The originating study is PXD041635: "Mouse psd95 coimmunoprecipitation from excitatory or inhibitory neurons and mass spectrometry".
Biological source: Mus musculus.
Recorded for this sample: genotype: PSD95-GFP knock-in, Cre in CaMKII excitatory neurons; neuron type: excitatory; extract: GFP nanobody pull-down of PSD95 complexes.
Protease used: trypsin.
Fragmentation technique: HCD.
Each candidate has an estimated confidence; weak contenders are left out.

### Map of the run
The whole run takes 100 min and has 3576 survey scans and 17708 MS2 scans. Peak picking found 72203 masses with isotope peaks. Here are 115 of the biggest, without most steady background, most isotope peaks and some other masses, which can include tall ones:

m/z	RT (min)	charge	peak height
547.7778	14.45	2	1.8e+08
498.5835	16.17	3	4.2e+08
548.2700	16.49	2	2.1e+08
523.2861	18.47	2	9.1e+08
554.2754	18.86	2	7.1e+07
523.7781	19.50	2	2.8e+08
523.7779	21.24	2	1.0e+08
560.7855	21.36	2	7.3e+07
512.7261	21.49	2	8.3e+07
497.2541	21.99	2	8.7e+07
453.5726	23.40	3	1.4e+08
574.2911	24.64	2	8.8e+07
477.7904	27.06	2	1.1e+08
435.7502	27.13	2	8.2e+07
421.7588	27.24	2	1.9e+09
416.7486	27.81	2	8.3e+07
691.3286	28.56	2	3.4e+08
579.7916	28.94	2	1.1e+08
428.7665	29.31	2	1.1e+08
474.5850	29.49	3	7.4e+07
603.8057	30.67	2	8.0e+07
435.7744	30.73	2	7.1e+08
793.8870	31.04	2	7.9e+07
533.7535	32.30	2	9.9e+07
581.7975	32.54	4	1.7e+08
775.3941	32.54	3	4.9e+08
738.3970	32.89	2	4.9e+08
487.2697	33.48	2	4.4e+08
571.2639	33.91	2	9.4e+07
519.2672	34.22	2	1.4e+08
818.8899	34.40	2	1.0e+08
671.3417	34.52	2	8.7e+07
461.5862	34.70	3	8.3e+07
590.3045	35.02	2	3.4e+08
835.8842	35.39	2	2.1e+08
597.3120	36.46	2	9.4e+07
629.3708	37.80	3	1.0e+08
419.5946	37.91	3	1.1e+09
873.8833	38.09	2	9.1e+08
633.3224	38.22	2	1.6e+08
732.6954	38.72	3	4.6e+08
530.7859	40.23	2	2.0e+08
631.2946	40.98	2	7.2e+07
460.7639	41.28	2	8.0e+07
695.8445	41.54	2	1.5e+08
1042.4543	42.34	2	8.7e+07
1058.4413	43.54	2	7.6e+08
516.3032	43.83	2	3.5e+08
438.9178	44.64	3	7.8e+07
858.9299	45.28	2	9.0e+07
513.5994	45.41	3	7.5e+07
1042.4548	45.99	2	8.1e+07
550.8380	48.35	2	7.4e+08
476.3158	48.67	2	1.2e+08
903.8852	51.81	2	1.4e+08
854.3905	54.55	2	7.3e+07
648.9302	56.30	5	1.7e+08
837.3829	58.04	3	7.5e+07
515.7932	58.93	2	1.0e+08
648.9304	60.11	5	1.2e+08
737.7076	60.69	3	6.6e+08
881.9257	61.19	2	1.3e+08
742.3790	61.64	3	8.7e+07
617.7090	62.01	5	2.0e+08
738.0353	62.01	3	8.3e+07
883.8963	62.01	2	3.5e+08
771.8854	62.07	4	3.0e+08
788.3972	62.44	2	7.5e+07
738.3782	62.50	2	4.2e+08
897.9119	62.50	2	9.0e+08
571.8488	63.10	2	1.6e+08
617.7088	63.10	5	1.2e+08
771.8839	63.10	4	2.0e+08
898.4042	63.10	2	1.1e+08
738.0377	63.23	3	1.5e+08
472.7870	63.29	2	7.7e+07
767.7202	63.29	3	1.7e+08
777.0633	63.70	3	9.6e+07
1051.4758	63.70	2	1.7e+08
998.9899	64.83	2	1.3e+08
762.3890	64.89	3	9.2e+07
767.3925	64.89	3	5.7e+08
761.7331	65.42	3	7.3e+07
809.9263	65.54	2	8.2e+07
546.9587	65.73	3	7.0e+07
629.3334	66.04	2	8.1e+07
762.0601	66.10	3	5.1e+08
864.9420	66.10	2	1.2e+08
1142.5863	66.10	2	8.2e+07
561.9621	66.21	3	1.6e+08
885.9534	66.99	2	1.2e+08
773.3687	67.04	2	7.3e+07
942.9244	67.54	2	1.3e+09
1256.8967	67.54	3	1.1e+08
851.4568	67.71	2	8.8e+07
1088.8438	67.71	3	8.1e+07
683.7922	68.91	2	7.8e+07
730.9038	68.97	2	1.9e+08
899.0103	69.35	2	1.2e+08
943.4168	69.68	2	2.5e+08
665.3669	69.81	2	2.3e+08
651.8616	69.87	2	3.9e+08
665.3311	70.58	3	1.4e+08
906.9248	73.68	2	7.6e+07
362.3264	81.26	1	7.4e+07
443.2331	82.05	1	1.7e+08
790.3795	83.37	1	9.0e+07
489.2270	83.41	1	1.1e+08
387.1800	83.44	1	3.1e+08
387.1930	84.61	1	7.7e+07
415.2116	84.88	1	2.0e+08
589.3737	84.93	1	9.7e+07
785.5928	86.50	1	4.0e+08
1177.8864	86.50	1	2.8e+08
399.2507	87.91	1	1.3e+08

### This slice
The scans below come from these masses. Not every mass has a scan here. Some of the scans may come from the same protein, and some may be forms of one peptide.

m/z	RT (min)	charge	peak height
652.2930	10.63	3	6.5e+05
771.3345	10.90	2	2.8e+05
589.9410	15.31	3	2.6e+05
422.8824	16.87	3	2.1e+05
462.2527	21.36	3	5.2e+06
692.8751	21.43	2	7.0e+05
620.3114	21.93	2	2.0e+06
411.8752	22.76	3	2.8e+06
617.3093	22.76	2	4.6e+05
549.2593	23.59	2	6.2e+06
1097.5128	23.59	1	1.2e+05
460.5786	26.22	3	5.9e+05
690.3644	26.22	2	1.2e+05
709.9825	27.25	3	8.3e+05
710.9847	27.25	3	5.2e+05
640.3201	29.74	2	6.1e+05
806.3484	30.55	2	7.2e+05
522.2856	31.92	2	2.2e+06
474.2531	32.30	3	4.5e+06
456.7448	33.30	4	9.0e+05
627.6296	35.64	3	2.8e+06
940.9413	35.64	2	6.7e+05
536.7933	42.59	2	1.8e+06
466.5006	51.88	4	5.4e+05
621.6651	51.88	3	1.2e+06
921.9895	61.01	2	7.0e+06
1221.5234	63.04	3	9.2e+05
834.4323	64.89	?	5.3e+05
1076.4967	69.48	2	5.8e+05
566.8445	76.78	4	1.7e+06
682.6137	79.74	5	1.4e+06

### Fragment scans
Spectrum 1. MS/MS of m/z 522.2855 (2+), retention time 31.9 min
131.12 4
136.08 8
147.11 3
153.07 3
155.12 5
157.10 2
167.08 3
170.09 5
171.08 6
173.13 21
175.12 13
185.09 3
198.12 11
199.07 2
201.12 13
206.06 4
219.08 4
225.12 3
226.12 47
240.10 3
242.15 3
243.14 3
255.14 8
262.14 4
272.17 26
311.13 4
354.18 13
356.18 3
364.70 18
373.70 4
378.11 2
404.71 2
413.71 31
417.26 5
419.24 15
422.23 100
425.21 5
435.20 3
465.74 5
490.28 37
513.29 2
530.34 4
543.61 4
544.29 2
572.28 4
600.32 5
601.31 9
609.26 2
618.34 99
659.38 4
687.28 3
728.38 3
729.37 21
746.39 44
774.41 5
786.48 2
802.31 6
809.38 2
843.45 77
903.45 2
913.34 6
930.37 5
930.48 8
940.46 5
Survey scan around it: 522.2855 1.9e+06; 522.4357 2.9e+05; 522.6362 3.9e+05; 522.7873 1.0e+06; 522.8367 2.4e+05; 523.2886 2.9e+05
First choice: LSPQQAFPR
Probability: 0.99
Source protein: Brain-enriched guanylate kinase-associated protein (Begain, Q68EF6)
Peak assignments: 422.23: y7++, 618.34: y5, 843.45: y7, 226.12: internal-PQ, 746.39: y6, 490.28: y4, 413.71: y7-NH3++, 272.17: y2, 173.13: a2, 729.37: y6-NH3, 419.24: y3, 175.12: y1, 354.18: internal-PQQ, 201.12: b2, 198.12: internal-PQ-CO, 601.31: y5-NH3, 255.14: y2-NH3, 930.48: y8, 465.74: y8++, 572.28: internal-PQQAF, 373.70: y6++, 167.08: internal-SP-H2O, 185.09: internal-SP, 157.10: internal-SP-CO

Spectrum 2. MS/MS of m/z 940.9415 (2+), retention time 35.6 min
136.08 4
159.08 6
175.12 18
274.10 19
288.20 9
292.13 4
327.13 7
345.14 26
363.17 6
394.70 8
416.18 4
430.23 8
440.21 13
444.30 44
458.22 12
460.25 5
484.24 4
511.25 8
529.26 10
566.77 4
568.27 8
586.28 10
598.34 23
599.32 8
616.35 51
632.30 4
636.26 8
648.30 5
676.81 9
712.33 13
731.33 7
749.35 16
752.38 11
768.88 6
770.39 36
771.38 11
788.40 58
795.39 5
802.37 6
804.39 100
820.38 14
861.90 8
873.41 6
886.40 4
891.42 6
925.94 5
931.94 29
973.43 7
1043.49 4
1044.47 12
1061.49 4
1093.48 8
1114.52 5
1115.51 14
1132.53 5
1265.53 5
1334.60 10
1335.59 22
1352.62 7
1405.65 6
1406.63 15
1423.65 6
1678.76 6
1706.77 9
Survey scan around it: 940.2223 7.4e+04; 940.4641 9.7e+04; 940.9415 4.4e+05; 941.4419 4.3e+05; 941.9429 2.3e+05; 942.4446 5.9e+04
First choice: SADALAGYAASDGDGDRLR
Probability: 0.99
Source protein: Brain-enriched guanylate kinase-associated protein (Begain, Q68EF6)
Peak assignments: 804.39: y16++, 788.40: y7, 616.35: y5, 444.30: y3, 770.39: y7-H2O, 931.94: precursor-H2O++, 345.14: b4, 598.34: y5-H2O, 1335.59: y13-NH3, 274.10: b3, 175.12: y1, 749.35: b8, 1406.63: y14-NH3, 820.38: b9, 1115.51: y11-NH3, 712.33: y14++, 440.21: b5-H2O, 458.22: b5, 1044.47: y10-NH3, 771.38: y7-NH3, 1334.60: y13-H2O, 586.28: b7, 529.26: b6, 1706.77: b18, 288.20: y2, 676.81: y13++, 568.27: b7-H2O, 430.23: a5, 861.90: y17++, 1093.48: b12, 511.25: b6-H2O, 599.32: y5-NH3, 1352.62: y13, 327.13: b4-H2O, 731.33: b8-H2O, 973.43: y9-NH3, 159.08: b2, 1405.65: y14-H2O, 891.42: b10, 768.88: y15++, 802.37: b9-H2O, 1678.76: a18, 873.41: b10-H2O, 1423.65: y14, 363.17: internal-AGYA, 1265.53: b14, 1114.52: y11-H2O, 648.30: y12++, 1132.53: y11, 795.39: y16-H2O++, 566.77: y11++, 886.40: y8-NH3, 136.08: immonium Y, 1043.49: y10-H2O, 292.13: internal-AGY, 1061.49: y10

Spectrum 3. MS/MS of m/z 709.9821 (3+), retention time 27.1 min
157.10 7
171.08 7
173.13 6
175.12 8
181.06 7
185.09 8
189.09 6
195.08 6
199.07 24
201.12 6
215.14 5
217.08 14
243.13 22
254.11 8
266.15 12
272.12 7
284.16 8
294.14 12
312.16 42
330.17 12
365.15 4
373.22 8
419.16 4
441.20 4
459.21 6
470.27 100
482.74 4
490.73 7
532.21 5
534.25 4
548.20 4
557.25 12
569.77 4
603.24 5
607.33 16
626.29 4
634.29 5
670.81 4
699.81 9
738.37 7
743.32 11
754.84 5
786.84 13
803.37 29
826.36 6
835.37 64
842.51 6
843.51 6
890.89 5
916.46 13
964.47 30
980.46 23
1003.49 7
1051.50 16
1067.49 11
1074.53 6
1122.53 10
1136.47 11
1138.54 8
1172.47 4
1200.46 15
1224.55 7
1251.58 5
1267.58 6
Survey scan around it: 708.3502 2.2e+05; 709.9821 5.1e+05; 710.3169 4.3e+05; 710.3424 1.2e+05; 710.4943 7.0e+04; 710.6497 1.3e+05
First choice: ESLEPSSMEASPEM(ox)HPPTR
Probability: 0.90
Other contenders: ESLEPSSM(ox)EASPEMHPPTR [0.10]
Source protein: Brain-enriched guanylate kinase-associated protein (Begain, Q68EF6)
Peak assignments under the best match: 470.27: y4, 835.37: y15++, 312.16: b3-H2O, 803.37: y15-CH4SO++, 199.07: b2-H2O, 980.46: y8, 243.13: internal-LE, 607.33: y5, 217.08: b2, 916.46: y8-CH4SO, 786.84: y14++, 330.17: b3, 1067.49: y9, 743.32: y13++, 699.81: y12++, 373.22: y3, 1138.54: y10, 185.09: internal-PS, 254.11: internal-PSS-H2O, 175.12: y1, 490.73: y8++, 272.12: internal-PSS, 1003.49: y9-CH4SO, 157.10: internal-PS-CO, 189.09: a2, 201.12: internal-SL, 826.36: y15-H2O++, 173.13: internal-SL-CO, 459.21: b4, 1267.58: y11, 1074.53: y10-CH4SO, 754.84: y14-CH4SO++, 634.29: y11++, 890.89: y16-H2O++, 603.24: internal-PSSMEA, 532.21: internal-PSSME, 215.14: internal-LE-CO, 441.20: b4-H2O, 534.25: y9++, 419.16: internal-SMEA, 569.77: y10++

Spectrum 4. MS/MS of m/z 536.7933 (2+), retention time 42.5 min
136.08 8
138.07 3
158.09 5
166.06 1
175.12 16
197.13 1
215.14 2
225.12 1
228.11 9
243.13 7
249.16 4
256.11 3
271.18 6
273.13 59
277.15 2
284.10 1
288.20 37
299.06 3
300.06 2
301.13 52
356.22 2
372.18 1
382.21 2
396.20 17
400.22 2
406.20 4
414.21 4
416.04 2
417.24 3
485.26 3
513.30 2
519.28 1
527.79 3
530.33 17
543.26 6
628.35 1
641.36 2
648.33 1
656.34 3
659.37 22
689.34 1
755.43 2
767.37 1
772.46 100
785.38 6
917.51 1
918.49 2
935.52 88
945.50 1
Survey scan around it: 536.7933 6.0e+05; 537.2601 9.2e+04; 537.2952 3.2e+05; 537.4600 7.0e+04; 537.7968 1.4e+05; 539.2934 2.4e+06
First choice: HYLEIELR
Probability: 0.99
Source protein: Brain-enriched guanylate kinase-associated protein (Begain, Q68EF6)
Peak assignments: 772.46: y6, 935.52: y7, 273.13: a2, 301.13: b2, 288.20: y2, 659.37: y5, 530.33: y4, 396.20: b3-H2O, 175.12: y1, 136.08: immonium Y, 243.13: internal-LE, 543.26: b4, 271.18: y2-NH3, 785.38: b6, 158.09: y1-NH3, 249.16: internal-YL-CO, 414.21: b3, 406.20: internal-YLE, 417.24: y3, 656.34: b5, 527.79: precursor-H2O++, 485.26: internal-LEIE, 277.15: internal-YL, 641.36: y5-H2O, 356.22: internal-LEI, 400.22: y3-NH3, 215.14: internal-LE-CO, 755.43: y6-NH3, 918.49: y7-NH3, 513.30: y4-NH3, 372.18: internal-EIE, 628.35: a5, 767.37: b6-H2O, 917.51: y7-H2O, 519.28: internal-YLEI, 225.12: internal-LE-H2O

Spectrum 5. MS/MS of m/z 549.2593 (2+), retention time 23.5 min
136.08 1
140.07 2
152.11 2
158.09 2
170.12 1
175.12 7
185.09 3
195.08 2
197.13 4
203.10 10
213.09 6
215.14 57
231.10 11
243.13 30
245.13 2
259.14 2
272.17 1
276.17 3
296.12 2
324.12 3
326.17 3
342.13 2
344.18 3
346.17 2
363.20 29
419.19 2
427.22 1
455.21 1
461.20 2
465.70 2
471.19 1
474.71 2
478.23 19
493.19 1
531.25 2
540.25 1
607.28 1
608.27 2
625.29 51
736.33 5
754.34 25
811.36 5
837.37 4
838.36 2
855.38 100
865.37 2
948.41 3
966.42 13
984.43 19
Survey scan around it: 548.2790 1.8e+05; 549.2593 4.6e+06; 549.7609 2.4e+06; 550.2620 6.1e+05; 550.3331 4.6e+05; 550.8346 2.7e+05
First choice: LETEFDSTR
Probability: 0.99
Source protein: Brain-enriched guanylate kinase-associated protein (Begain, Q68EF6)
Peak assignments: 855.38: y7, 215.14: a2, 625.29: y5, 243.13: b2, 363.20: y3, 754.34: y6, 478.23: y4, 984.43: y8, 966.42: y8-H2O, 231.10: internal-ET, 203.10: internal-ET-CO, 175.12: y1, 213.09: internal-ET-H2O, 736.33: y6-H2O, 837.37: y7-H2O, 326.17: b3-H2O, 276.17: y2, 344.18: b3, 608.27: y5-NH3, 419.19: y7-H2O++, 461.20: y4-NH3, 346.17: y3-NH3, 158.09: y1-NH3, 259.14: y2-NH3, 838.36: y7-NH3, 455.21: b4-H2O, 540.25: precursor-H2O++, 493.19: internal-TEFD, 607.28: y5-H2O

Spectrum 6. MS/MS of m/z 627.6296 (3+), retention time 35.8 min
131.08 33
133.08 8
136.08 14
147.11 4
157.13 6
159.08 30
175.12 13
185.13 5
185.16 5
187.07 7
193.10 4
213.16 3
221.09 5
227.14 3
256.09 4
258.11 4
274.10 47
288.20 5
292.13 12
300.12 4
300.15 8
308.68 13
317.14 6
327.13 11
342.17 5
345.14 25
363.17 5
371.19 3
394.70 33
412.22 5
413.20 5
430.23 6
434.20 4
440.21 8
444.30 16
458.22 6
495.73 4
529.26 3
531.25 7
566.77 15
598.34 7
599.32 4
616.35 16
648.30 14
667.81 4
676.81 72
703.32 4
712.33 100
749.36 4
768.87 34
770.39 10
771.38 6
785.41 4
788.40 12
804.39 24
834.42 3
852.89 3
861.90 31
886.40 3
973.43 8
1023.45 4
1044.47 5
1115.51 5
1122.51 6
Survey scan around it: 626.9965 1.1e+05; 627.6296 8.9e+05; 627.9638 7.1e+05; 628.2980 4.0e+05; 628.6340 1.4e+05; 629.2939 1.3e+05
The same neutral mass as scan 2, at another charge and at about the same time. Shared peaks include that scan's y7, y11++, y12++, y13++, y14++, y15++, y16++ and y17++.
First choice: SADALAGYAASDGDGDRLR
Probability: 0.99
Source protein: Brain-enriched guanylate kinase-associated protein (Begain, Q68EF6)
Peak assignments: 712.33: y14++, 676.81: y13++, 274.10: b3, 768.87: y15++, 394.70: y7++, 131.08: a2, 861.90: y17++, 159.08: b2, 345.14: b4, 804.39: y16++, 444.30: y3, 616.35: y5, 566.77: y11++, 136.08: immonium Y, 648.30: y12++, 308.68: y5++, 175.12: y1, 788.40: y7, 292.13: internal-AGY, 327.13: b4-H2O, 770.39: y7-H2O, 973.43: y9-NH3, 300.15: internal-DAL, 440.21: b5-H2O, 598.34: y5-H2O, 187.07: internal-AD, 531.25: y10++, 771.38: y7-NH3, 157.13: internal-AL-CO, 317.14: a4, 430.23: a5, 458.22: b5, 1044.47: y10-NH3, 363.17: internal-AGYA, 221.09: internal-GY, 185.13: internal-AL, 288.20: y2, 1115.51: y11-NH3, 258.11: internal-ADA, 667.81: y13-H2O++, 193.10: internal-GY-CO, 495.73: y9++, 599.32: y5-NH3, 256.09: b3-H2O, 703.32: y14-H2O++, 886.40: y8-NH3, 529.26: b6, 371.19: internal-ADAL, 852.89: y17-H2O++

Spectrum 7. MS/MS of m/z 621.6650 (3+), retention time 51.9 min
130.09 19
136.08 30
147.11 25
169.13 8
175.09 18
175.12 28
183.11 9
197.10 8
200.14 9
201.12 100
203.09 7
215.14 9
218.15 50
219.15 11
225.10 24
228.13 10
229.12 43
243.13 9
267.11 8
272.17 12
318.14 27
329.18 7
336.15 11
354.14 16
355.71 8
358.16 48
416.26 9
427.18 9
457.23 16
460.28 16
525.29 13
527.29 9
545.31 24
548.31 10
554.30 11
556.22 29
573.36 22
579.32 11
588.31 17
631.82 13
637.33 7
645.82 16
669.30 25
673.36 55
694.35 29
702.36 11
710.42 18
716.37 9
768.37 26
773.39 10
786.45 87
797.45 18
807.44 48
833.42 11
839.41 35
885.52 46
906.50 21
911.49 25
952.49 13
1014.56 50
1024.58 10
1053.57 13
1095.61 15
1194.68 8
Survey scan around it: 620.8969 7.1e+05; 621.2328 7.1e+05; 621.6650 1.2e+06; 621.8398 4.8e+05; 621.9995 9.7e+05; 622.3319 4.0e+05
First choice: AMSHEIVALNSHLLEAK
Probability: 0.99
Source protein: Brain-enriched guanylate kinase-associated protein (Begain, Q68EF6)
Peak assignments: 201.12: y2-NH3, 218.15: y2, 839.41: b8, 556.22: b5, 768.37: b7, 147.11: y1, 669.30: b6, 911.49: y8, 573.36: y5, 130.09: y1-NH3, 710.42: y6, 797.45: y7, 175.09: a2, 460.28: y4, 354.14: internal-SHE, 645.82: b12++, 1095.61: y10, 525.29: y14+++, 952.49: b9, 702.36: b13++, 554.30: y15+++, 1024.58: y9, 548.31: y10++, 200.14: y2-H2O, 427.18: b4, 355.71: y6++, 1194.68: y11, 203.09: b2, 329.18: y3-H2O

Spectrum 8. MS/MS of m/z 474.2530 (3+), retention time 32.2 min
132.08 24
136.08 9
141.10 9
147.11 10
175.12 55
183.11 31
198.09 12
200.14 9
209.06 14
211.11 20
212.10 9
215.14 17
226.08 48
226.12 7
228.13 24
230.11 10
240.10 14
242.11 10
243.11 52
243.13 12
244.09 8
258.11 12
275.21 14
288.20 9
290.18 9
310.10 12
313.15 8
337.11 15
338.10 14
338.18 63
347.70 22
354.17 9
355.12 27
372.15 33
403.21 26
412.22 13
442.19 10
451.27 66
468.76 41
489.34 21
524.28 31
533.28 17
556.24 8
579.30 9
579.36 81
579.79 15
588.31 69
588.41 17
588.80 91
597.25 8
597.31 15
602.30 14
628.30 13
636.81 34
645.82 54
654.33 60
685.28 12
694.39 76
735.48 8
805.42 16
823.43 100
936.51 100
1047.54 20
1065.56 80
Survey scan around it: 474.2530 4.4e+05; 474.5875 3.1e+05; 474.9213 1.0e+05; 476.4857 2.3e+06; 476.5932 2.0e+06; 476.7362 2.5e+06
First choice: INQELEDKLYR
Probability: 0.99
Source protein: Brain-enriched guanylate kinase-associated protein (Begain, Q68EF6)
Peak assignments: 936.51: y7, 823.43: y6, 588.80: y9-NH3++, 579.36: y4, 1065.56: y8, 694.39: y5, 588.31: y9-H2O++, 451.27: y3, 338.18: y2, 654.33: y10++, 175.12: y1, 645.82: y10-NH3++, 243.11: internal-NQ, 468.76: y7++, 372.15: internal-NQE, 524.28: y8-H2O++, 403.21: y6-H2O++, 228.13: b2, 347.70: y5++, 1047.54: y8-H2O, 211.11: b2-NH3, 533.28: y8++, 215.14: internal-EL-CO, 805.42: y6-H2O, 597.31: y9++, 240.10: internal-QE-H2O, 412.22: y6++, 258.11: internal-QE, 243.13: internal-EL, 230.11: internal-QE-CO, 136.08: immonium Y, 200.14: a2, 290.18: y4++

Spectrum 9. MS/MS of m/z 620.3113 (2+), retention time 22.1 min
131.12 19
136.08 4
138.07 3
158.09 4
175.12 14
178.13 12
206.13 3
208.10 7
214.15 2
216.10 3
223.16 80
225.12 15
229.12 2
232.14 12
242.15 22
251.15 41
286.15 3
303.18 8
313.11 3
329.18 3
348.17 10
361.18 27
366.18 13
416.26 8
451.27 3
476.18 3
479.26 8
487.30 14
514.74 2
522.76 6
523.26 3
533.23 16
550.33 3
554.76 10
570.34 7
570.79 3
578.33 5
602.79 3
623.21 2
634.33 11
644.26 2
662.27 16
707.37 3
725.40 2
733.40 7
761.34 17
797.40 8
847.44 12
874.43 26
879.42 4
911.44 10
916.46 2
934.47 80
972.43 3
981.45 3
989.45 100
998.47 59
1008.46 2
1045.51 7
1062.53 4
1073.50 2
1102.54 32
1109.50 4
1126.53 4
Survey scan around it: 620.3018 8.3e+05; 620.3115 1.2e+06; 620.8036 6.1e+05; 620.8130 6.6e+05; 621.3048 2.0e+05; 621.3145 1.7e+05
First choice: IQSNYM(ox)ALQR
Probability: 0.99
Source protein: Brain-enriched guanylate kinase-associated protein (Begain, Q68EF6)
Peak assignments: 934.47: y8-CH4SO, 998.47: y8, 242.15: b2, 225.12: b2-NH3, 175.12: y1, 487.30: y4, 847.44: y7-CH4SO, 634.33: y5, 554.76: y9-H2O++, 911.44: y7, 303.18: y2, 797.40: y6, 416.26: y3, 570.34: y5-CH4SO, 733.40: y6-CH4SO, 1126.53: y9, 1109.50: y9-NH3, 1062.53: y9-CH4SO, 136.08: immonium Y, 158.09: y1-NH3, 329.18: b3, 981.45: y8-NH3, 286.15: y2-NH3, 214.15: a2

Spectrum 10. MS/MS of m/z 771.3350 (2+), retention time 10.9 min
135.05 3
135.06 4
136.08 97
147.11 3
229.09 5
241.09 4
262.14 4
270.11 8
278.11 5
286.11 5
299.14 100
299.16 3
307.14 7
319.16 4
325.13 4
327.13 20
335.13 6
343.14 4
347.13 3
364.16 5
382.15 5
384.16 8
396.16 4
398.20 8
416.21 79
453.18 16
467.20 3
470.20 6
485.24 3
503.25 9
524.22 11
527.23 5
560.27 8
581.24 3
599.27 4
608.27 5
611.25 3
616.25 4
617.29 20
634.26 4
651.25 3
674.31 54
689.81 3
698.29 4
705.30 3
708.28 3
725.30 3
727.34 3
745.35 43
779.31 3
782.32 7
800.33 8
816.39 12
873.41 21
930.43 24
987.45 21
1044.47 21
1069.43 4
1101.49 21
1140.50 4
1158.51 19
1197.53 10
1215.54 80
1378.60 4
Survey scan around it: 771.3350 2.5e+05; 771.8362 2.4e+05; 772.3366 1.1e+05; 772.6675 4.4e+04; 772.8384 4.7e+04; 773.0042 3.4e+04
First choice: YYGGGGGGGAAGGGSPGDK
Probability: 0.99
Source protein: Brain-enriched guanylate kinase-associated protein (Begain, Q68EF6)
Peak assignments: 299.14: a2, 136.08: immonium Y, 1215.54: y17, 416.21: y4, 674.31: y8, 745.35: y9, 930.43: y12, 1101.49: y15, 1044.47: y14, 987.45: y13, 873.41: y11, 617.29: y7, 327.13: b2, 1158.51: y16, 816.39: y10, 1197.53: y17-H2O, 503.25: y5, 398.20: y4-H2O, 384.16: b3, 560.27: y6, 270.11: internal-PGD, 335.13: internal-YGGG, 278.11: internal-YGG, 608.27: y17++, 229.09: internal-GGGG, 1140.50: y16-H2O, 599.27: y17-H2O++, 319.16: y3, 1378.60: y18, 262.14: y2, 779.31: b10-H2O, 689.81: y18++, 727.34: y9-H2O, 147.11: y1, 651.25: b8-H2O, 708.28: b9-H2O, 485.24: y5-H2O

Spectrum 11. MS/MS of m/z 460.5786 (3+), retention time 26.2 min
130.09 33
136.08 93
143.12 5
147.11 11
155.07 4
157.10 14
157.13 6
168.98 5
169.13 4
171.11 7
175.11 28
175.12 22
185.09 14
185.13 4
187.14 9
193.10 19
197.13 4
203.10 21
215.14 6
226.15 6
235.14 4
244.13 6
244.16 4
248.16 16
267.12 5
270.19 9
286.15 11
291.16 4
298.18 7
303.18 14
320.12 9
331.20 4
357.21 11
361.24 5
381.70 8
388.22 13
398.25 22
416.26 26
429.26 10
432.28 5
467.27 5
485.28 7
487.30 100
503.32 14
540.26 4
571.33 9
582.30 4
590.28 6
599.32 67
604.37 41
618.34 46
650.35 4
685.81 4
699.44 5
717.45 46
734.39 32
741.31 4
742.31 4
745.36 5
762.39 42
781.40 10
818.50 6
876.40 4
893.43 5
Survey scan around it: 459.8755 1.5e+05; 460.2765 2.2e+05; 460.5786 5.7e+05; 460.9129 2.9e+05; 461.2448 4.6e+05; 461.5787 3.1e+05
Relative to scan 9, this peptide measures about 140.11 Da heavier. Recurring here: scan 9's y1, y2, y3 and y4.
First choice: RIQSNYMALQR
Probability: 0.99
Source protein: Brain-enriched guanylate kinase-associated protein (Begain, Q68EF6)
Peak assignments: 487.30: y4, 136.08: immonium Y, 599.32: b5, 618.34: y5, 762.39: b6, 734.39: a6, 416.26: y3, 175.12: y1, 398.25: b3, 303.18: y2, 286.15: y2-NH3, 781.40: y6, 571.33: a5, 270.19: b2, 381.70: b6++, 485.28: b4, 157.13: internal-AL-CO, 745.36: b6-NH3, 467.27: b4-H2O, 893.43: b7, 185.13: internal-AL, 876.40: b7-NH3, 582.30: b5-NH3, 291.16: b5-H2O++

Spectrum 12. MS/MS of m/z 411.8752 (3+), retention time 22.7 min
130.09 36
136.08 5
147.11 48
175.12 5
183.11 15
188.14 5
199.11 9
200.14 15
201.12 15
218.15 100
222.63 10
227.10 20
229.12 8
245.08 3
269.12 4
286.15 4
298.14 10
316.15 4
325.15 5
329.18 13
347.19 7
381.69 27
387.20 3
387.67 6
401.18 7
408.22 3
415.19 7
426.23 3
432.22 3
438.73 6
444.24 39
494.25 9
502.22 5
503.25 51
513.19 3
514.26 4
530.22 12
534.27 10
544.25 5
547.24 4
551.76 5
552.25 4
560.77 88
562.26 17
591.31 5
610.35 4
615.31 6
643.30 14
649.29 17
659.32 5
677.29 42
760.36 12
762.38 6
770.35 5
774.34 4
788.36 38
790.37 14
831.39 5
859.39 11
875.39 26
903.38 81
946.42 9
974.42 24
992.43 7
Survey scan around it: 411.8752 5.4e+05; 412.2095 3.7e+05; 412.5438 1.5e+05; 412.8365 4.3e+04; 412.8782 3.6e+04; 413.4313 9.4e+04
First choice: LDEREFPEAK
Probability: 0.99
Source protein: Glutamate receptor 3 (Gria3, Q9Z2W9)
Peak assignments: 218.15: y2, 560.77: y9++, 503.25: y8++, 147.11: y1, 444.24: y4, 130.09: y1-NH3, 227.10: internal-PE, 562.26: internal-EREF, 200.14: y2-H2O, 201.12: a2, 790.37: b6, 643.30: b5, 329.18: y3-H2O, 530.22: internal-DERE, 222.63: y4++, 298.14: internal-PEA, 494.25: y8-H2O++, 199.11: internal-PE-CO, 229.12: b2, 415.19: internal-ERE, 347.19: y3, 401.18: internal-DER, 762.38: a6, 615.31: a5, 438.73: y7++, 544.25: b9++, 591.31: y5, 551.76: y9-H2O++, 552.25: y9-NH3++, 286.15: internal-ER, 514.26: b4, 245.08: internal-DE, 426.23: y4-H2O

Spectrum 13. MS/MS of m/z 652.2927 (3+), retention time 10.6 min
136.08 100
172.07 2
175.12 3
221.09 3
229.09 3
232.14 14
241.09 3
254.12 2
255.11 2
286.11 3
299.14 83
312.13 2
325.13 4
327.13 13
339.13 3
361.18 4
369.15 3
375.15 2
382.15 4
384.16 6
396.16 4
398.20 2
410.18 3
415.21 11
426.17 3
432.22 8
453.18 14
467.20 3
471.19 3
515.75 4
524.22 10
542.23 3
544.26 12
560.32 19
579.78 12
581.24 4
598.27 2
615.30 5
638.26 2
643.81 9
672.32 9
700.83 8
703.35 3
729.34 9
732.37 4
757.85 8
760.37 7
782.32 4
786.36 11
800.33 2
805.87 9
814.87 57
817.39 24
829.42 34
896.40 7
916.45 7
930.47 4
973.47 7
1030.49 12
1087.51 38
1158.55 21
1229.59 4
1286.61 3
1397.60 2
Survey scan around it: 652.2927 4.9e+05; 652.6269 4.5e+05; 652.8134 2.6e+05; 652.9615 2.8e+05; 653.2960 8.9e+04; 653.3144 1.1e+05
Relative to scan 10, this peptide measures about 413.20 Da heavier. Shared peaks include that scan's b2 and b3. Shifted by that mass: that scan's y1 to 560.32 (y5 here), y3 to 732.37 (y7 here), y4 to 829.42 (y8 here), y5 to 916.45 (y9 here), y6 to 973.47 (y10 here).
First choice: YYGGGGGGGAAGGGSPGDKAEGR
Probability: 0.99
Source protein: Brain-enriched guanylate kinase-associated protein (Begain, Q68EF6)
Peak assignments: 136.08: immonium Y, 299.14: a2, 814.87: y21++, 1087.51: y12, 829.42: y8, 1158.55: y13, 560.32: y5, 232.14: y2, 327.13: b2, 544.26: y12++, 579.78: y13++, 1030.49: y11, 415.21: y8++, 786.36: y20++, 643.81: y15++, 805.87: y21-H2O++, 672.32: y16++, 729.34: y18++, 432.22: y4, 700.83: y17++, 757.85: y19++, 896.40: y22++, 973.47: y10, 916.45: y9, 384.16: b3, 615.30: y14++, 515.75: y11++, 732.37: y7, 1229.59: y14, 361.18: y3, 1286.61: y15, 221.09: internal-YG, 175.12: y1, 229.09: internal-GGGG, 398.20: internal-PGDK, 172.07: internal-GGG

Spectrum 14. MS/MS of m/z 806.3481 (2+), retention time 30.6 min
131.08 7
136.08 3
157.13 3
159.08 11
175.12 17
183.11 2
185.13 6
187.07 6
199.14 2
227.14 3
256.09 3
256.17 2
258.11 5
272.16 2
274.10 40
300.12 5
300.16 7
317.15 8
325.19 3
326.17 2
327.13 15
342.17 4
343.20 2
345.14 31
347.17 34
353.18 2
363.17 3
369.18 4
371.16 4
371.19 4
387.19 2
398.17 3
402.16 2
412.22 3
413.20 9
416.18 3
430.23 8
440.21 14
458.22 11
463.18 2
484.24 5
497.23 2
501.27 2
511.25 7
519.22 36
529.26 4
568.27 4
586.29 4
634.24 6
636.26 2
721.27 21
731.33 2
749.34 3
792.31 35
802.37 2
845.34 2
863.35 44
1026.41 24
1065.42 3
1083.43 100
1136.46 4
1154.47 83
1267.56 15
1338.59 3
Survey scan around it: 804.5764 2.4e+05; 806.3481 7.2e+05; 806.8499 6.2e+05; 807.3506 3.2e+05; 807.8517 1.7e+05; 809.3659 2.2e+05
Relative to scan 6, this peptide measures about 269.19 Da lighter. Shared peaks include scan 6's b2, b3, b4, b5, b6 and y1. Shifted by that mass: scan 6's y5 to 347.17 (y3 here), y7 to 519.22 (y5 here).
First choice: SADALAGYAASDGDGDR
Probability: 0.99
Source protein: Brain-enriched guanylate kinase-associated protein (Begain, Q68EF6)
Peak assignments: 1083.43: y11, 1154.47: y12, 863.35: y9, 274.10: b3, 519.22: y5, 792.31: y8, 347.17: y3, 345.14: b4, 1026.41: y10, 721.27: y7, 175.12: y1, 1267.56: y13, 327.13: b4-H2O, 440.21: b5-H2O, 159.08: b2, 458.22: b5, 430.23: a5, 317.15: a4, 511.25: b6-H2O, 131.08: a2, 300.16: internal-DAL, 185.13: internal-AL, 187.07: internal-AD, 634.24: y6, 258.11: internal-ADA, 1136.46: y12-H2O, 586.29: b7, 529.26: b6, 568.27: b7-H2O, 371.19: internal-ADAL, 1065.42: y11-H2O, 256.09: b3-H2O, 136.08: immonium Y, 157.13: internal-AL-CO, 363.17: internal-AGYA, 1338.59: y14, 749.34: b8, 256.17: internal-ALA, 501.27: a6, 845.34: y9-H2O, 802.37: b9-H2O, 731.33: b8-H2O

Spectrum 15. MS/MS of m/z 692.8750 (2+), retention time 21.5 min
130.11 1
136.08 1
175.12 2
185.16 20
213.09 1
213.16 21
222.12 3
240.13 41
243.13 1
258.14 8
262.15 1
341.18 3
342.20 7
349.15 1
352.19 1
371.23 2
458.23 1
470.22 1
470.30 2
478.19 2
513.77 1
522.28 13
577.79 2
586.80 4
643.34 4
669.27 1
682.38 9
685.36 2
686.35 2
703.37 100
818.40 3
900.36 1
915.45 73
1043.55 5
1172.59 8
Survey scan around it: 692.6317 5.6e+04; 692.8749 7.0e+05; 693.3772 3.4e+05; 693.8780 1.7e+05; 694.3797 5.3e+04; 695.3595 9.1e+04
First choice: VLEKPDPGSLSSR
Probability: 0.99
Source protein: Brain-enriched guanylate kinase-associated protein (Begain, Q68EF6)
Peak assignments: 703.37: y7, 915.45: y9, 240.13: internal-EK-H2O, 213.16: b2, 185.16: a2, 522.28: y10++, 682.38: b6, 258.14: internal-EK, 1172.59: y11, 342.20: b3, 1043.55: y10, 643.34: y12++, 586.80: y11++, 818.40: y8, 341.18: internal-KPD, 685.36: y7-H2O, 577.79: y11-H2O++, 371.23: internal-LEK, 175.12: y1, 470.30: b4, 686.35: y7-NH3, 243.13: internal-LE, 213.09: internal-PD, 513.77: y10-NH3++, 352.19: y7++, 458.23: y9++, 470.22: internal-EKPD, 262.15: y2

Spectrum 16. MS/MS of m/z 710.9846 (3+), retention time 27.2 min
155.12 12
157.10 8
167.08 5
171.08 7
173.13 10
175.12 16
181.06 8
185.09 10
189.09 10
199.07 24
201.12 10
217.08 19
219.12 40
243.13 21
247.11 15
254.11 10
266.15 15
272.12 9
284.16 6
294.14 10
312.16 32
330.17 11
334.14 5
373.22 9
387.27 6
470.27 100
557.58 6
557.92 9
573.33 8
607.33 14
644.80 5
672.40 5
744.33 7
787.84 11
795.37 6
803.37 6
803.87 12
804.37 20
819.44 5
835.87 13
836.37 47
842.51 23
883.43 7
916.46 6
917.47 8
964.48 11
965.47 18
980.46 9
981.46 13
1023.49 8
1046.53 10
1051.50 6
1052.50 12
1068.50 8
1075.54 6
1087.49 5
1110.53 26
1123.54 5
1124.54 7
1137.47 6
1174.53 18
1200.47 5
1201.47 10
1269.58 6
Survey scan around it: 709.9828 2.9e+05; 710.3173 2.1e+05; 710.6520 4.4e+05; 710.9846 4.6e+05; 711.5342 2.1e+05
First choice: ESLEPSSM(ox)EASPEMHPPTR with an M+3 precursor
Probability: 0.75
Other contenders: ESLEPSSMEASPEM(ox)HPPTR with an M+3 precursor [0.10]
Source protein: Brain-enriched guanylate kinase-associated protein (Begain, Q68EF6)
Peak assignments under the best match: 470.27: y4, 312.16: b3-H2O, 199.07: b2-H2O, 217.08: b2, 965.47: y8 isotope, 175.12: y1, 607.33: y5, 1052.50: y9 isotope, 330.17: b3, 964.48: y8, 189.09: a2, 254.11: internal-PSS-H2O, 373.22: y3, 272.12: internal-PSS, 1051.50: y9

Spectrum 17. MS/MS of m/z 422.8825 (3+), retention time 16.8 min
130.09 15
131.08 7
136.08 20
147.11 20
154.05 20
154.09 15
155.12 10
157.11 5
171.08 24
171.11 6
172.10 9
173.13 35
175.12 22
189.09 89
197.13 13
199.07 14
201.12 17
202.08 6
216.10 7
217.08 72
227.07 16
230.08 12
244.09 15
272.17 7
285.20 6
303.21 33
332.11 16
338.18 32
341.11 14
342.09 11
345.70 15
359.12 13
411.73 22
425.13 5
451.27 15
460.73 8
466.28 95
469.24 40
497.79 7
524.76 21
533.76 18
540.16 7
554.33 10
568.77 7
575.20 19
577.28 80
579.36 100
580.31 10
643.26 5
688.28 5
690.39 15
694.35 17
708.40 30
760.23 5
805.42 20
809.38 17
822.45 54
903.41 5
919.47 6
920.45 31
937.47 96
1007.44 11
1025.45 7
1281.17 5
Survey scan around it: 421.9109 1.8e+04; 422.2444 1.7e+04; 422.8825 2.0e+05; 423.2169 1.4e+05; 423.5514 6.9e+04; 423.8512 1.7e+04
First choice: LSEDNELYRK
Probability: 0.99
Source protein: Brain-enriched guanylate kinase-associated protein (Begain, Q68EF6)
Peak assignments: 579.36: y4, 937.47: y7, 466.28: y3, 189.09: internal-SE-CO, 577.28: y9++, 217.08: internal-SE, 822.45: y6, 469.24: y7++, 173.13: a2, 303.21: y2, 920.45: y7-NH3, 708.40: y5, 411.73: y6++, 524.76: y8-H2O++, 136.08: immonium Y, 805.42: y6-NH3, 147.11: y1, 533.76: y8++, 201.12: b2, 332.11: internal-SED, 345.70: y5-H2O++, 244.09: internal-NE, 690.39: y5-H2O, 130.09: y1-NH3, 341.11: internal-EDN-H2O, 199.07: internal-SE-H2O, 359.12: internal-EDN, 230.08: internal-DN, 460.73: y7-NH3++, 216.10: internal-NE-CO, 568.77: y9-NH3++, 285.20: y2-H2O, 202.08: internal-DN-CO, 919.47: y7-H2O, 688.28: b6

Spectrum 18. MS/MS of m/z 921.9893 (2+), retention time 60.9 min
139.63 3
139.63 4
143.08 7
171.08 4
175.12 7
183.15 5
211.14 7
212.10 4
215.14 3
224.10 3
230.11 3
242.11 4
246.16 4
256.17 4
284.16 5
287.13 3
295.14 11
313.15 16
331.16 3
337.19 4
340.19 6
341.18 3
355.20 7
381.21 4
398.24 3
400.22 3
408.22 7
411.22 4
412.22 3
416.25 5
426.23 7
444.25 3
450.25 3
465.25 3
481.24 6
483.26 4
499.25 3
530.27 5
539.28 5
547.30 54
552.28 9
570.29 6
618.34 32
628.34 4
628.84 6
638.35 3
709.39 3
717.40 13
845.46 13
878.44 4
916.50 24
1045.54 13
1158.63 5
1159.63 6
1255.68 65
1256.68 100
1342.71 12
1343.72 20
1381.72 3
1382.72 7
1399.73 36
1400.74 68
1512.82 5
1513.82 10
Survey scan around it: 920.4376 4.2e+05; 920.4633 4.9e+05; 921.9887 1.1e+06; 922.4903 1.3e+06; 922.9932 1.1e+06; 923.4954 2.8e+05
First choice: AASTLGSPLEAQVAPGFAR
Probability: 0.99
Source protein: Brain-enriched guanylate kinase-associated protein (Begain, Q68EF6)
Peak assignments: 1256.68: y12 isotope, 1255.68: y12, 547.30: y5, 1399.73: y14, 618.34: y6, 916.50: y9, 313.15: b4-H2O, 1045.54: y10, 717.40: y7, 845.46: y8, 1342.71: y13, 211.14: internal-PL, 175.12: y1, 355.20: internal-LGSP, 143.08: b2, 426.23: b5-H2O, 570.29: b7-H2O, 340.19: internal-PLE, 1159.63: y11 isotope, 628.84: y12++ isotope, 183.15: internal-PL-CO, 416.25: a5, 530.27: y5-NH3, 1158.63: y11, 539.28: internal-PLEAQ, 1512.82: y15, 246.16: y2, 212.10: b3-H2O, 628.34: y12++, 242.11: internal-GSP, 483.26: b6-H2O, 411.22: internal-PLEA, 638.35: internal-PLEAQV, 230.11: b3, 331.16: b4, 1381.72: y14-H2O, 215.14: internal-TL, 224.10: internal-GSP-H2O, 444.25: b5, 450.25: y4

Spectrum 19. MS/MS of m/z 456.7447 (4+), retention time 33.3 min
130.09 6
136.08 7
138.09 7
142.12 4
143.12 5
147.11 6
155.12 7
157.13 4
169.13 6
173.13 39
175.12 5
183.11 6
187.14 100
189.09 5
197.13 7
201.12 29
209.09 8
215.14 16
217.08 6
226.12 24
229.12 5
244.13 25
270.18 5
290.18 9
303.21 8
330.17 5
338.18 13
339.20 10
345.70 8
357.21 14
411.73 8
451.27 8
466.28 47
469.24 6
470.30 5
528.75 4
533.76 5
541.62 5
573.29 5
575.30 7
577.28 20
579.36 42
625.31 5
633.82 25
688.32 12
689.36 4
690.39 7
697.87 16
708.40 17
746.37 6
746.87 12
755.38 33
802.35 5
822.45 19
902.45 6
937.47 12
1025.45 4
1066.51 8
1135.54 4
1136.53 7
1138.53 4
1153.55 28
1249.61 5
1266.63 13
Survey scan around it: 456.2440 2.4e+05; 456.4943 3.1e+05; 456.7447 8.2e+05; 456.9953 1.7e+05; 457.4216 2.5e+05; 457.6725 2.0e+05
First choice: VTIDKLSEDNELYRK with an M+1 precursor
Probability: 0.99
Source protein: Brain-enriched guanylate kinase-associated protein (Begain, Q68EF6)
Peak assignments: 187.14: internal-TI-CO, 466.28: y3, 579.36: y4, 173.13: a2, 755.38: y12++, 201.12: b2, 1153.55: y9, 244.13: internal-DK, 633.82: y10++, 577.28: y9++, 822.45: y6, 708.40: y5, 697.87: y11++, 215.14: internal-TI, 357.21: internal-IDK, 1266.63: y10, 746.87: y12-NH3++, 937.47: y7, 290.18: y4++, 345.70: y5-H2O++, 411.73: y6++, 1066.51: y8, 303.21: y2, 197.13: internal-TI-H2O, 690.39: y5-H2O, 136.08: immonium Y, 1136.53: y9-NH3, 575.30: y14+++, 147.11: y1, 183.11: b2-H2O, 217.08: internal-SE, 746.37: y12-H2O++, 469.24: y7++, 130.09: y1-NH3, 330.17: internal-TID, 625.31: y10-NH3++, 1249.61: y10-NH3, 541.62: y13+++, 229.12: internal-ID, 189.09: internal-SE-CO, 533.76: y8++, 470.30: internal-IDKL, 1135.54: y9-H2O, 689.36: y11-NH3++

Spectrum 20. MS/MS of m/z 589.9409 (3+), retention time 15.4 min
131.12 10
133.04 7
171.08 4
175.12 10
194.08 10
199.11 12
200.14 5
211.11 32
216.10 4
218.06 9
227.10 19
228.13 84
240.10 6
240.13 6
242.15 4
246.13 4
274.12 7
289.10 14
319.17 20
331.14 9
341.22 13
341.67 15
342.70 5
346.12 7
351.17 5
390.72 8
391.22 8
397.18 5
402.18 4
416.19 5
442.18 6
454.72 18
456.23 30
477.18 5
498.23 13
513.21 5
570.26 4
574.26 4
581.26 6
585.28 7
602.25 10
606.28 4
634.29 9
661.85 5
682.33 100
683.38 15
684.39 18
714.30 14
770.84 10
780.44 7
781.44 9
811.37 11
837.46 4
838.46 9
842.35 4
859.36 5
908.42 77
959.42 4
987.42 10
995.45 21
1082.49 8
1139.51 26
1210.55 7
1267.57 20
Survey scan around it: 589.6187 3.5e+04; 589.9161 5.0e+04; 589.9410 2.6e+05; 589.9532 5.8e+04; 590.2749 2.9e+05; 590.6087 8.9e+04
First choice: VQLC(cam)GAGSSPEPEHGSR
Probability: 0.99
Source protein: Brain-enriched guanylate kinase-associated protein (Begain, Q68EF6)
Peak assignments: 682.33: y6, 228.13: b2, 908.42: y8, 211.11: b2-NH3, 456.23: y4, 1139.51: y11, 995.45: y9, 319.17: y3, 1267.57: y13, 227.10: internal-PE, 454.72: y8++, 341.67: y6++, 289.10: internal-C(cam)GA, 714.30: y14++, 498.23: y9++, 341.22: b3, 199.11: internal-PE-CO, 811.37: y7, 770.84: y15++, 175.12: y1, 331.14: internal-LC(cam)G, 634.29: y13++, 218.06: internal-C(cam)G, 1082.49: y10, 274.12: internal-LC(cam), 346.12: internal-C(cam)GAG, 585.28: y5, 133.04: immonium C(cam), 1210.55: y12, 397.18: y7-H2O++, 200.14: a2, 402.18: internal-QLC(cam), 570.26: y11++, 246.13: internal-LC(cam)-CO, 216.10: internal-AGS, 242.15: internal-QL

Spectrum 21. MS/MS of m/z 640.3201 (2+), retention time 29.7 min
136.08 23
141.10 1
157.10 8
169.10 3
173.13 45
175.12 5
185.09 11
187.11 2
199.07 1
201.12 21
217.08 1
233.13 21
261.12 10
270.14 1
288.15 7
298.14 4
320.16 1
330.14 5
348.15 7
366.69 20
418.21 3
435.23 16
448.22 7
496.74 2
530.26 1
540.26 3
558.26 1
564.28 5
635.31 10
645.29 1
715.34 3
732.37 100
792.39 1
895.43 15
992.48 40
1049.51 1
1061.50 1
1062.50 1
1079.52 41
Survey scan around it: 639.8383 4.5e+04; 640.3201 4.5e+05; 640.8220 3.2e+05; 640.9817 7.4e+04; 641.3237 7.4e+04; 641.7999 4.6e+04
First choice: TVSPYPAEPYR
Probability: 0.99
Source protein: Brain-enriched guanylate kinase-associated protein (Begain, Q68EF6)
Peak assignments: 732.37: y6, 173.13: a2, 1079.52: y9, 992.48: y8, 136.08: immonium Y, 233.13: internal-PY-CO, 201.12: b2, 366.69: y6++, 435.23: y3, 895.43: y7, 185.09: internal-SP, 635.31: y5, 261.12: internal-PY, 157.10: internal-SP-CO, 348.15: internal-SPY, 288.15: b3, 448.22: y7++, 564.28: y4, 330.14: internal-SPY-H2O, 175.12: y1, 298.14: internal-PAE, 715.34: y6-NH3, 169.10: internal-PA, 418.21: y3-NH3, 540.26: y9++, 496.74: y8++, 187.11: internal-VS, 1061.50: y9-H2O, 558.26: internal-PYPAE, 141.10: internal-PA-CO, 530.26: b5-H2O, 1062.50: y9-NH3, 270.14: b3-H2O

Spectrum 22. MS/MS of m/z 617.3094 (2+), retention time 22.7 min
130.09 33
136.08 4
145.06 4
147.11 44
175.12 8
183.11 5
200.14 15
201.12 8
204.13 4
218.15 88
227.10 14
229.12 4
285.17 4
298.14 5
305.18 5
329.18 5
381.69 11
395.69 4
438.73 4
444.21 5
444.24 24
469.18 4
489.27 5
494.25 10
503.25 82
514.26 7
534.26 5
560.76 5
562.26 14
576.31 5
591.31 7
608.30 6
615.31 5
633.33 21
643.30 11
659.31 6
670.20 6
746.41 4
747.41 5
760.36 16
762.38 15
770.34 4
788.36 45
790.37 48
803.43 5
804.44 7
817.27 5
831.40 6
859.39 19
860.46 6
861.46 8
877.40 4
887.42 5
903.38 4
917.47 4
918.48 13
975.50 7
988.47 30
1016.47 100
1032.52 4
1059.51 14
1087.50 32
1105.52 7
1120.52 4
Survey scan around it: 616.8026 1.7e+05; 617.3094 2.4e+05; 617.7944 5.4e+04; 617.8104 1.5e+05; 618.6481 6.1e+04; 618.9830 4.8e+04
Same neutral mass as scan 12, in a different charge state and at about the same time. Shared peaks include that scan's b6, y1, y2, y4, y5, y7++, y8++ and y9++.
First choice: LDEREFPEAK
Probability: 0.99
Source protein: Glutamate receptor 3 (Gria3, Q9Z2W9)
Peak assignments: 1016.47: b8, 218.15: y2, 503.25: y8++, 790.37: b6, 147.11: y1, 130.09: y1-NH3, 1087.50: b9, 988.47: y8-NH3, 444.24: y4, 200.14: y2-H2O, 762.38: a6, 1059.51: a9, 562.26: internal-EREF, 227.10: internal-PE, 643.30: b5, 494.25: y8-H2O++, 201.12: a2, 591.31: y5, 514.26: b4, 608.30: precursor-H2O++, 298.14: internal-PEA, 615.31: a5, 560.76: y9++, 444.21: b7++, 887.42: b7, 329.18: y3-H2O, 438.73: y7++, 229.12: b2, 1120.52: y9, 395.69: b6++

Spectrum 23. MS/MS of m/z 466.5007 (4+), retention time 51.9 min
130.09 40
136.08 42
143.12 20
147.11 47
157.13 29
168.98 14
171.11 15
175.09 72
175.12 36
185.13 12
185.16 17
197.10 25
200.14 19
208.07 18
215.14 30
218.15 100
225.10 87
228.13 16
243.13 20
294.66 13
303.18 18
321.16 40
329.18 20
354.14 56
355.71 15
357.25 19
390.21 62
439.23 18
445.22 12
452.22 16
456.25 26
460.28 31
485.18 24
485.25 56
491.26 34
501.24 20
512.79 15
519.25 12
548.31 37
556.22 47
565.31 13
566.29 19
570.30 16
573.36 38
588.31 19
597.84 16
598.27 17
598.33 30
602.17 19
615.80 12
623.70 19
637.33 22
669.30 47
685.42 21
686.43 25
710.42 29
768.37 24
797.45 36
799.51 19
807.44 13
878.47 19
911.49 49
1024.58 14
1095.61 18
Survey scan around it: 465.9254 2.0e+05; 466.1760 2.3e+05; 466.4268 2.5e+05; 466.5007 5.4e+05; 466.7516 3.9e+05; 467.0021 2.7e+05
Same neutral mass as scan 7, at another charge and at about the same time. Recurring here: that scan's y5, y6, y6++, y7, y8, y9, y10 and y10++.
First choice: AMSHEIVALNSHLLEAK
Probability: 0.99
Source protein: Brain-enriched guanylate kinase-associated protein (Begain, Q68EF6)
Peak assignments: 218.15: y2, 225.10: internal-SH, 175.09: a2, 354.14: internal-SHE, 911.49: y8, 669.30: b6, 147.11: y1, 556.22: b5, 130.09: y1-NH3, 573.36: y5, 548.31: y10++, 797.45: y7, 460.28: y4, 215.14: internal-EI-CO, 710.42: y6, 157.13: internal-AL-CO, 456.25: y8++, 197.10: internal-SH-CO, 768.37: b7, 485.18: internal-MSHE, 143.12: internal-VA-CO, 329.18: y3-H2O, 243.13: internal-EI, 200.14: y2-H2O, 1095.61: y10, 452.22: internal-LNSH, 228.13: internal-LN, 597.84: y11++, 355.71: y6++, 171.11: internal-VA, 512.79: y9++, 1024.58: y9, 185.13: internal-AL

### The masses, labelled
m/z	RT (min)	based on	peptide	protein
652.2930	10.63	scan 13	YYGGGGGGGAAGGGSPGDKAEGR	Begain
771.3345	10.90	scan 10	YYGGGGGGGAAGGGSPGDK	Begain
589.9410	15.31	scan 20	VQLC(cam)GAGSSPEPEHGSR	Begain
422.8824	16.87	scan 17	LSEDNELYRK	Begain
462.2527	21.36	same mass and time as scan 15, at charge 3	VLEKPDPGSLSSR	Begain
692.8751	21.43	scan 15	VLEKPDPGSLSSR	Begain
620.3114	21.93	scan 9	IQSNYM(ox)ALQR	Begain
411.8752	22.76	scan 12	LDEREFPEAK	Gria3
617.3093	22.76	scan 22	LDEREFPEAK	Gria3
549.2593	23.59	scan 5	LETEFDSTR	Begain
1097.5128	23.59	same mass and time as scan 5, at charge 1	LETEFDSTR	Begain
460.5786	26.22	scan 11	RIQSNYMALQR	Begain
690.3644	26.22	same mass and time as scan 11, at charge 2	RIQSNYMALQR	Begain
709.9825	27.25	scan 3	ESLEPSSMEASPEM(ox)HPPTR (site uncertain)	Begain
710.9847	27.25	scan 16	ESLEPSSM(ox)EASPEMHPPTR with an M+3 precursor (site uncertain)	Begain
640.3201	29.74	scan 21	TVSPYPAEPYR	Begain
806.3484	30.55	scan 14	SADALAGYAASDGDGDR	Begain
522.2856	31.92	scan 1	LSPQQAFPR	Begain
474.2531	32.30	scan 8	INQELEDKLYR	Begain
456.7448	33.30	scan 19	VTIDKLSEDNELYRK with an M+1 precursor	Begain
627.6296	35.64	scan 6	SADALAGYAASDGDGDRLR	Begain
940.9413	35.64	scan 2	SADALAGYAASDGDGDRLR	Begain
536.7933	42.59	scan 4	HYLEIELR	Begain
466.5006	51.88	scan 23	AMSHEIVALNSHLLEAK	Begain
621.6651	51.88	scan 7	AMSHEIVALNSHLLEAK	Begain
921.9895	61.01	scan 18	AASTLGSPLEAQVAPGFAR	Begain
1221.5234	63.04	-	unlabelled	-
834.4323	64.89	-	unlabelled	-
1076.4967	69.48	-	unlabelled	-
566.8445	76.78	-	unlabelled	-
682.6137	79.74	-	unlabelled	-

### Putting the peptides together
- Scans 1, 2, 3, 4, 5, 6, 7, 8, 9, 10, 11, 13, 14, 15, 16, 17, 18, 19, 20, 21 and 23: 18 peptides of Brain-enriched guanylate kinase-associated protein (Begain, Q68EF6). These scans cover residues 28-44, 59-80, 91-122, 186-198, 351-380, 449-471 and 514-577 of its 600 residues.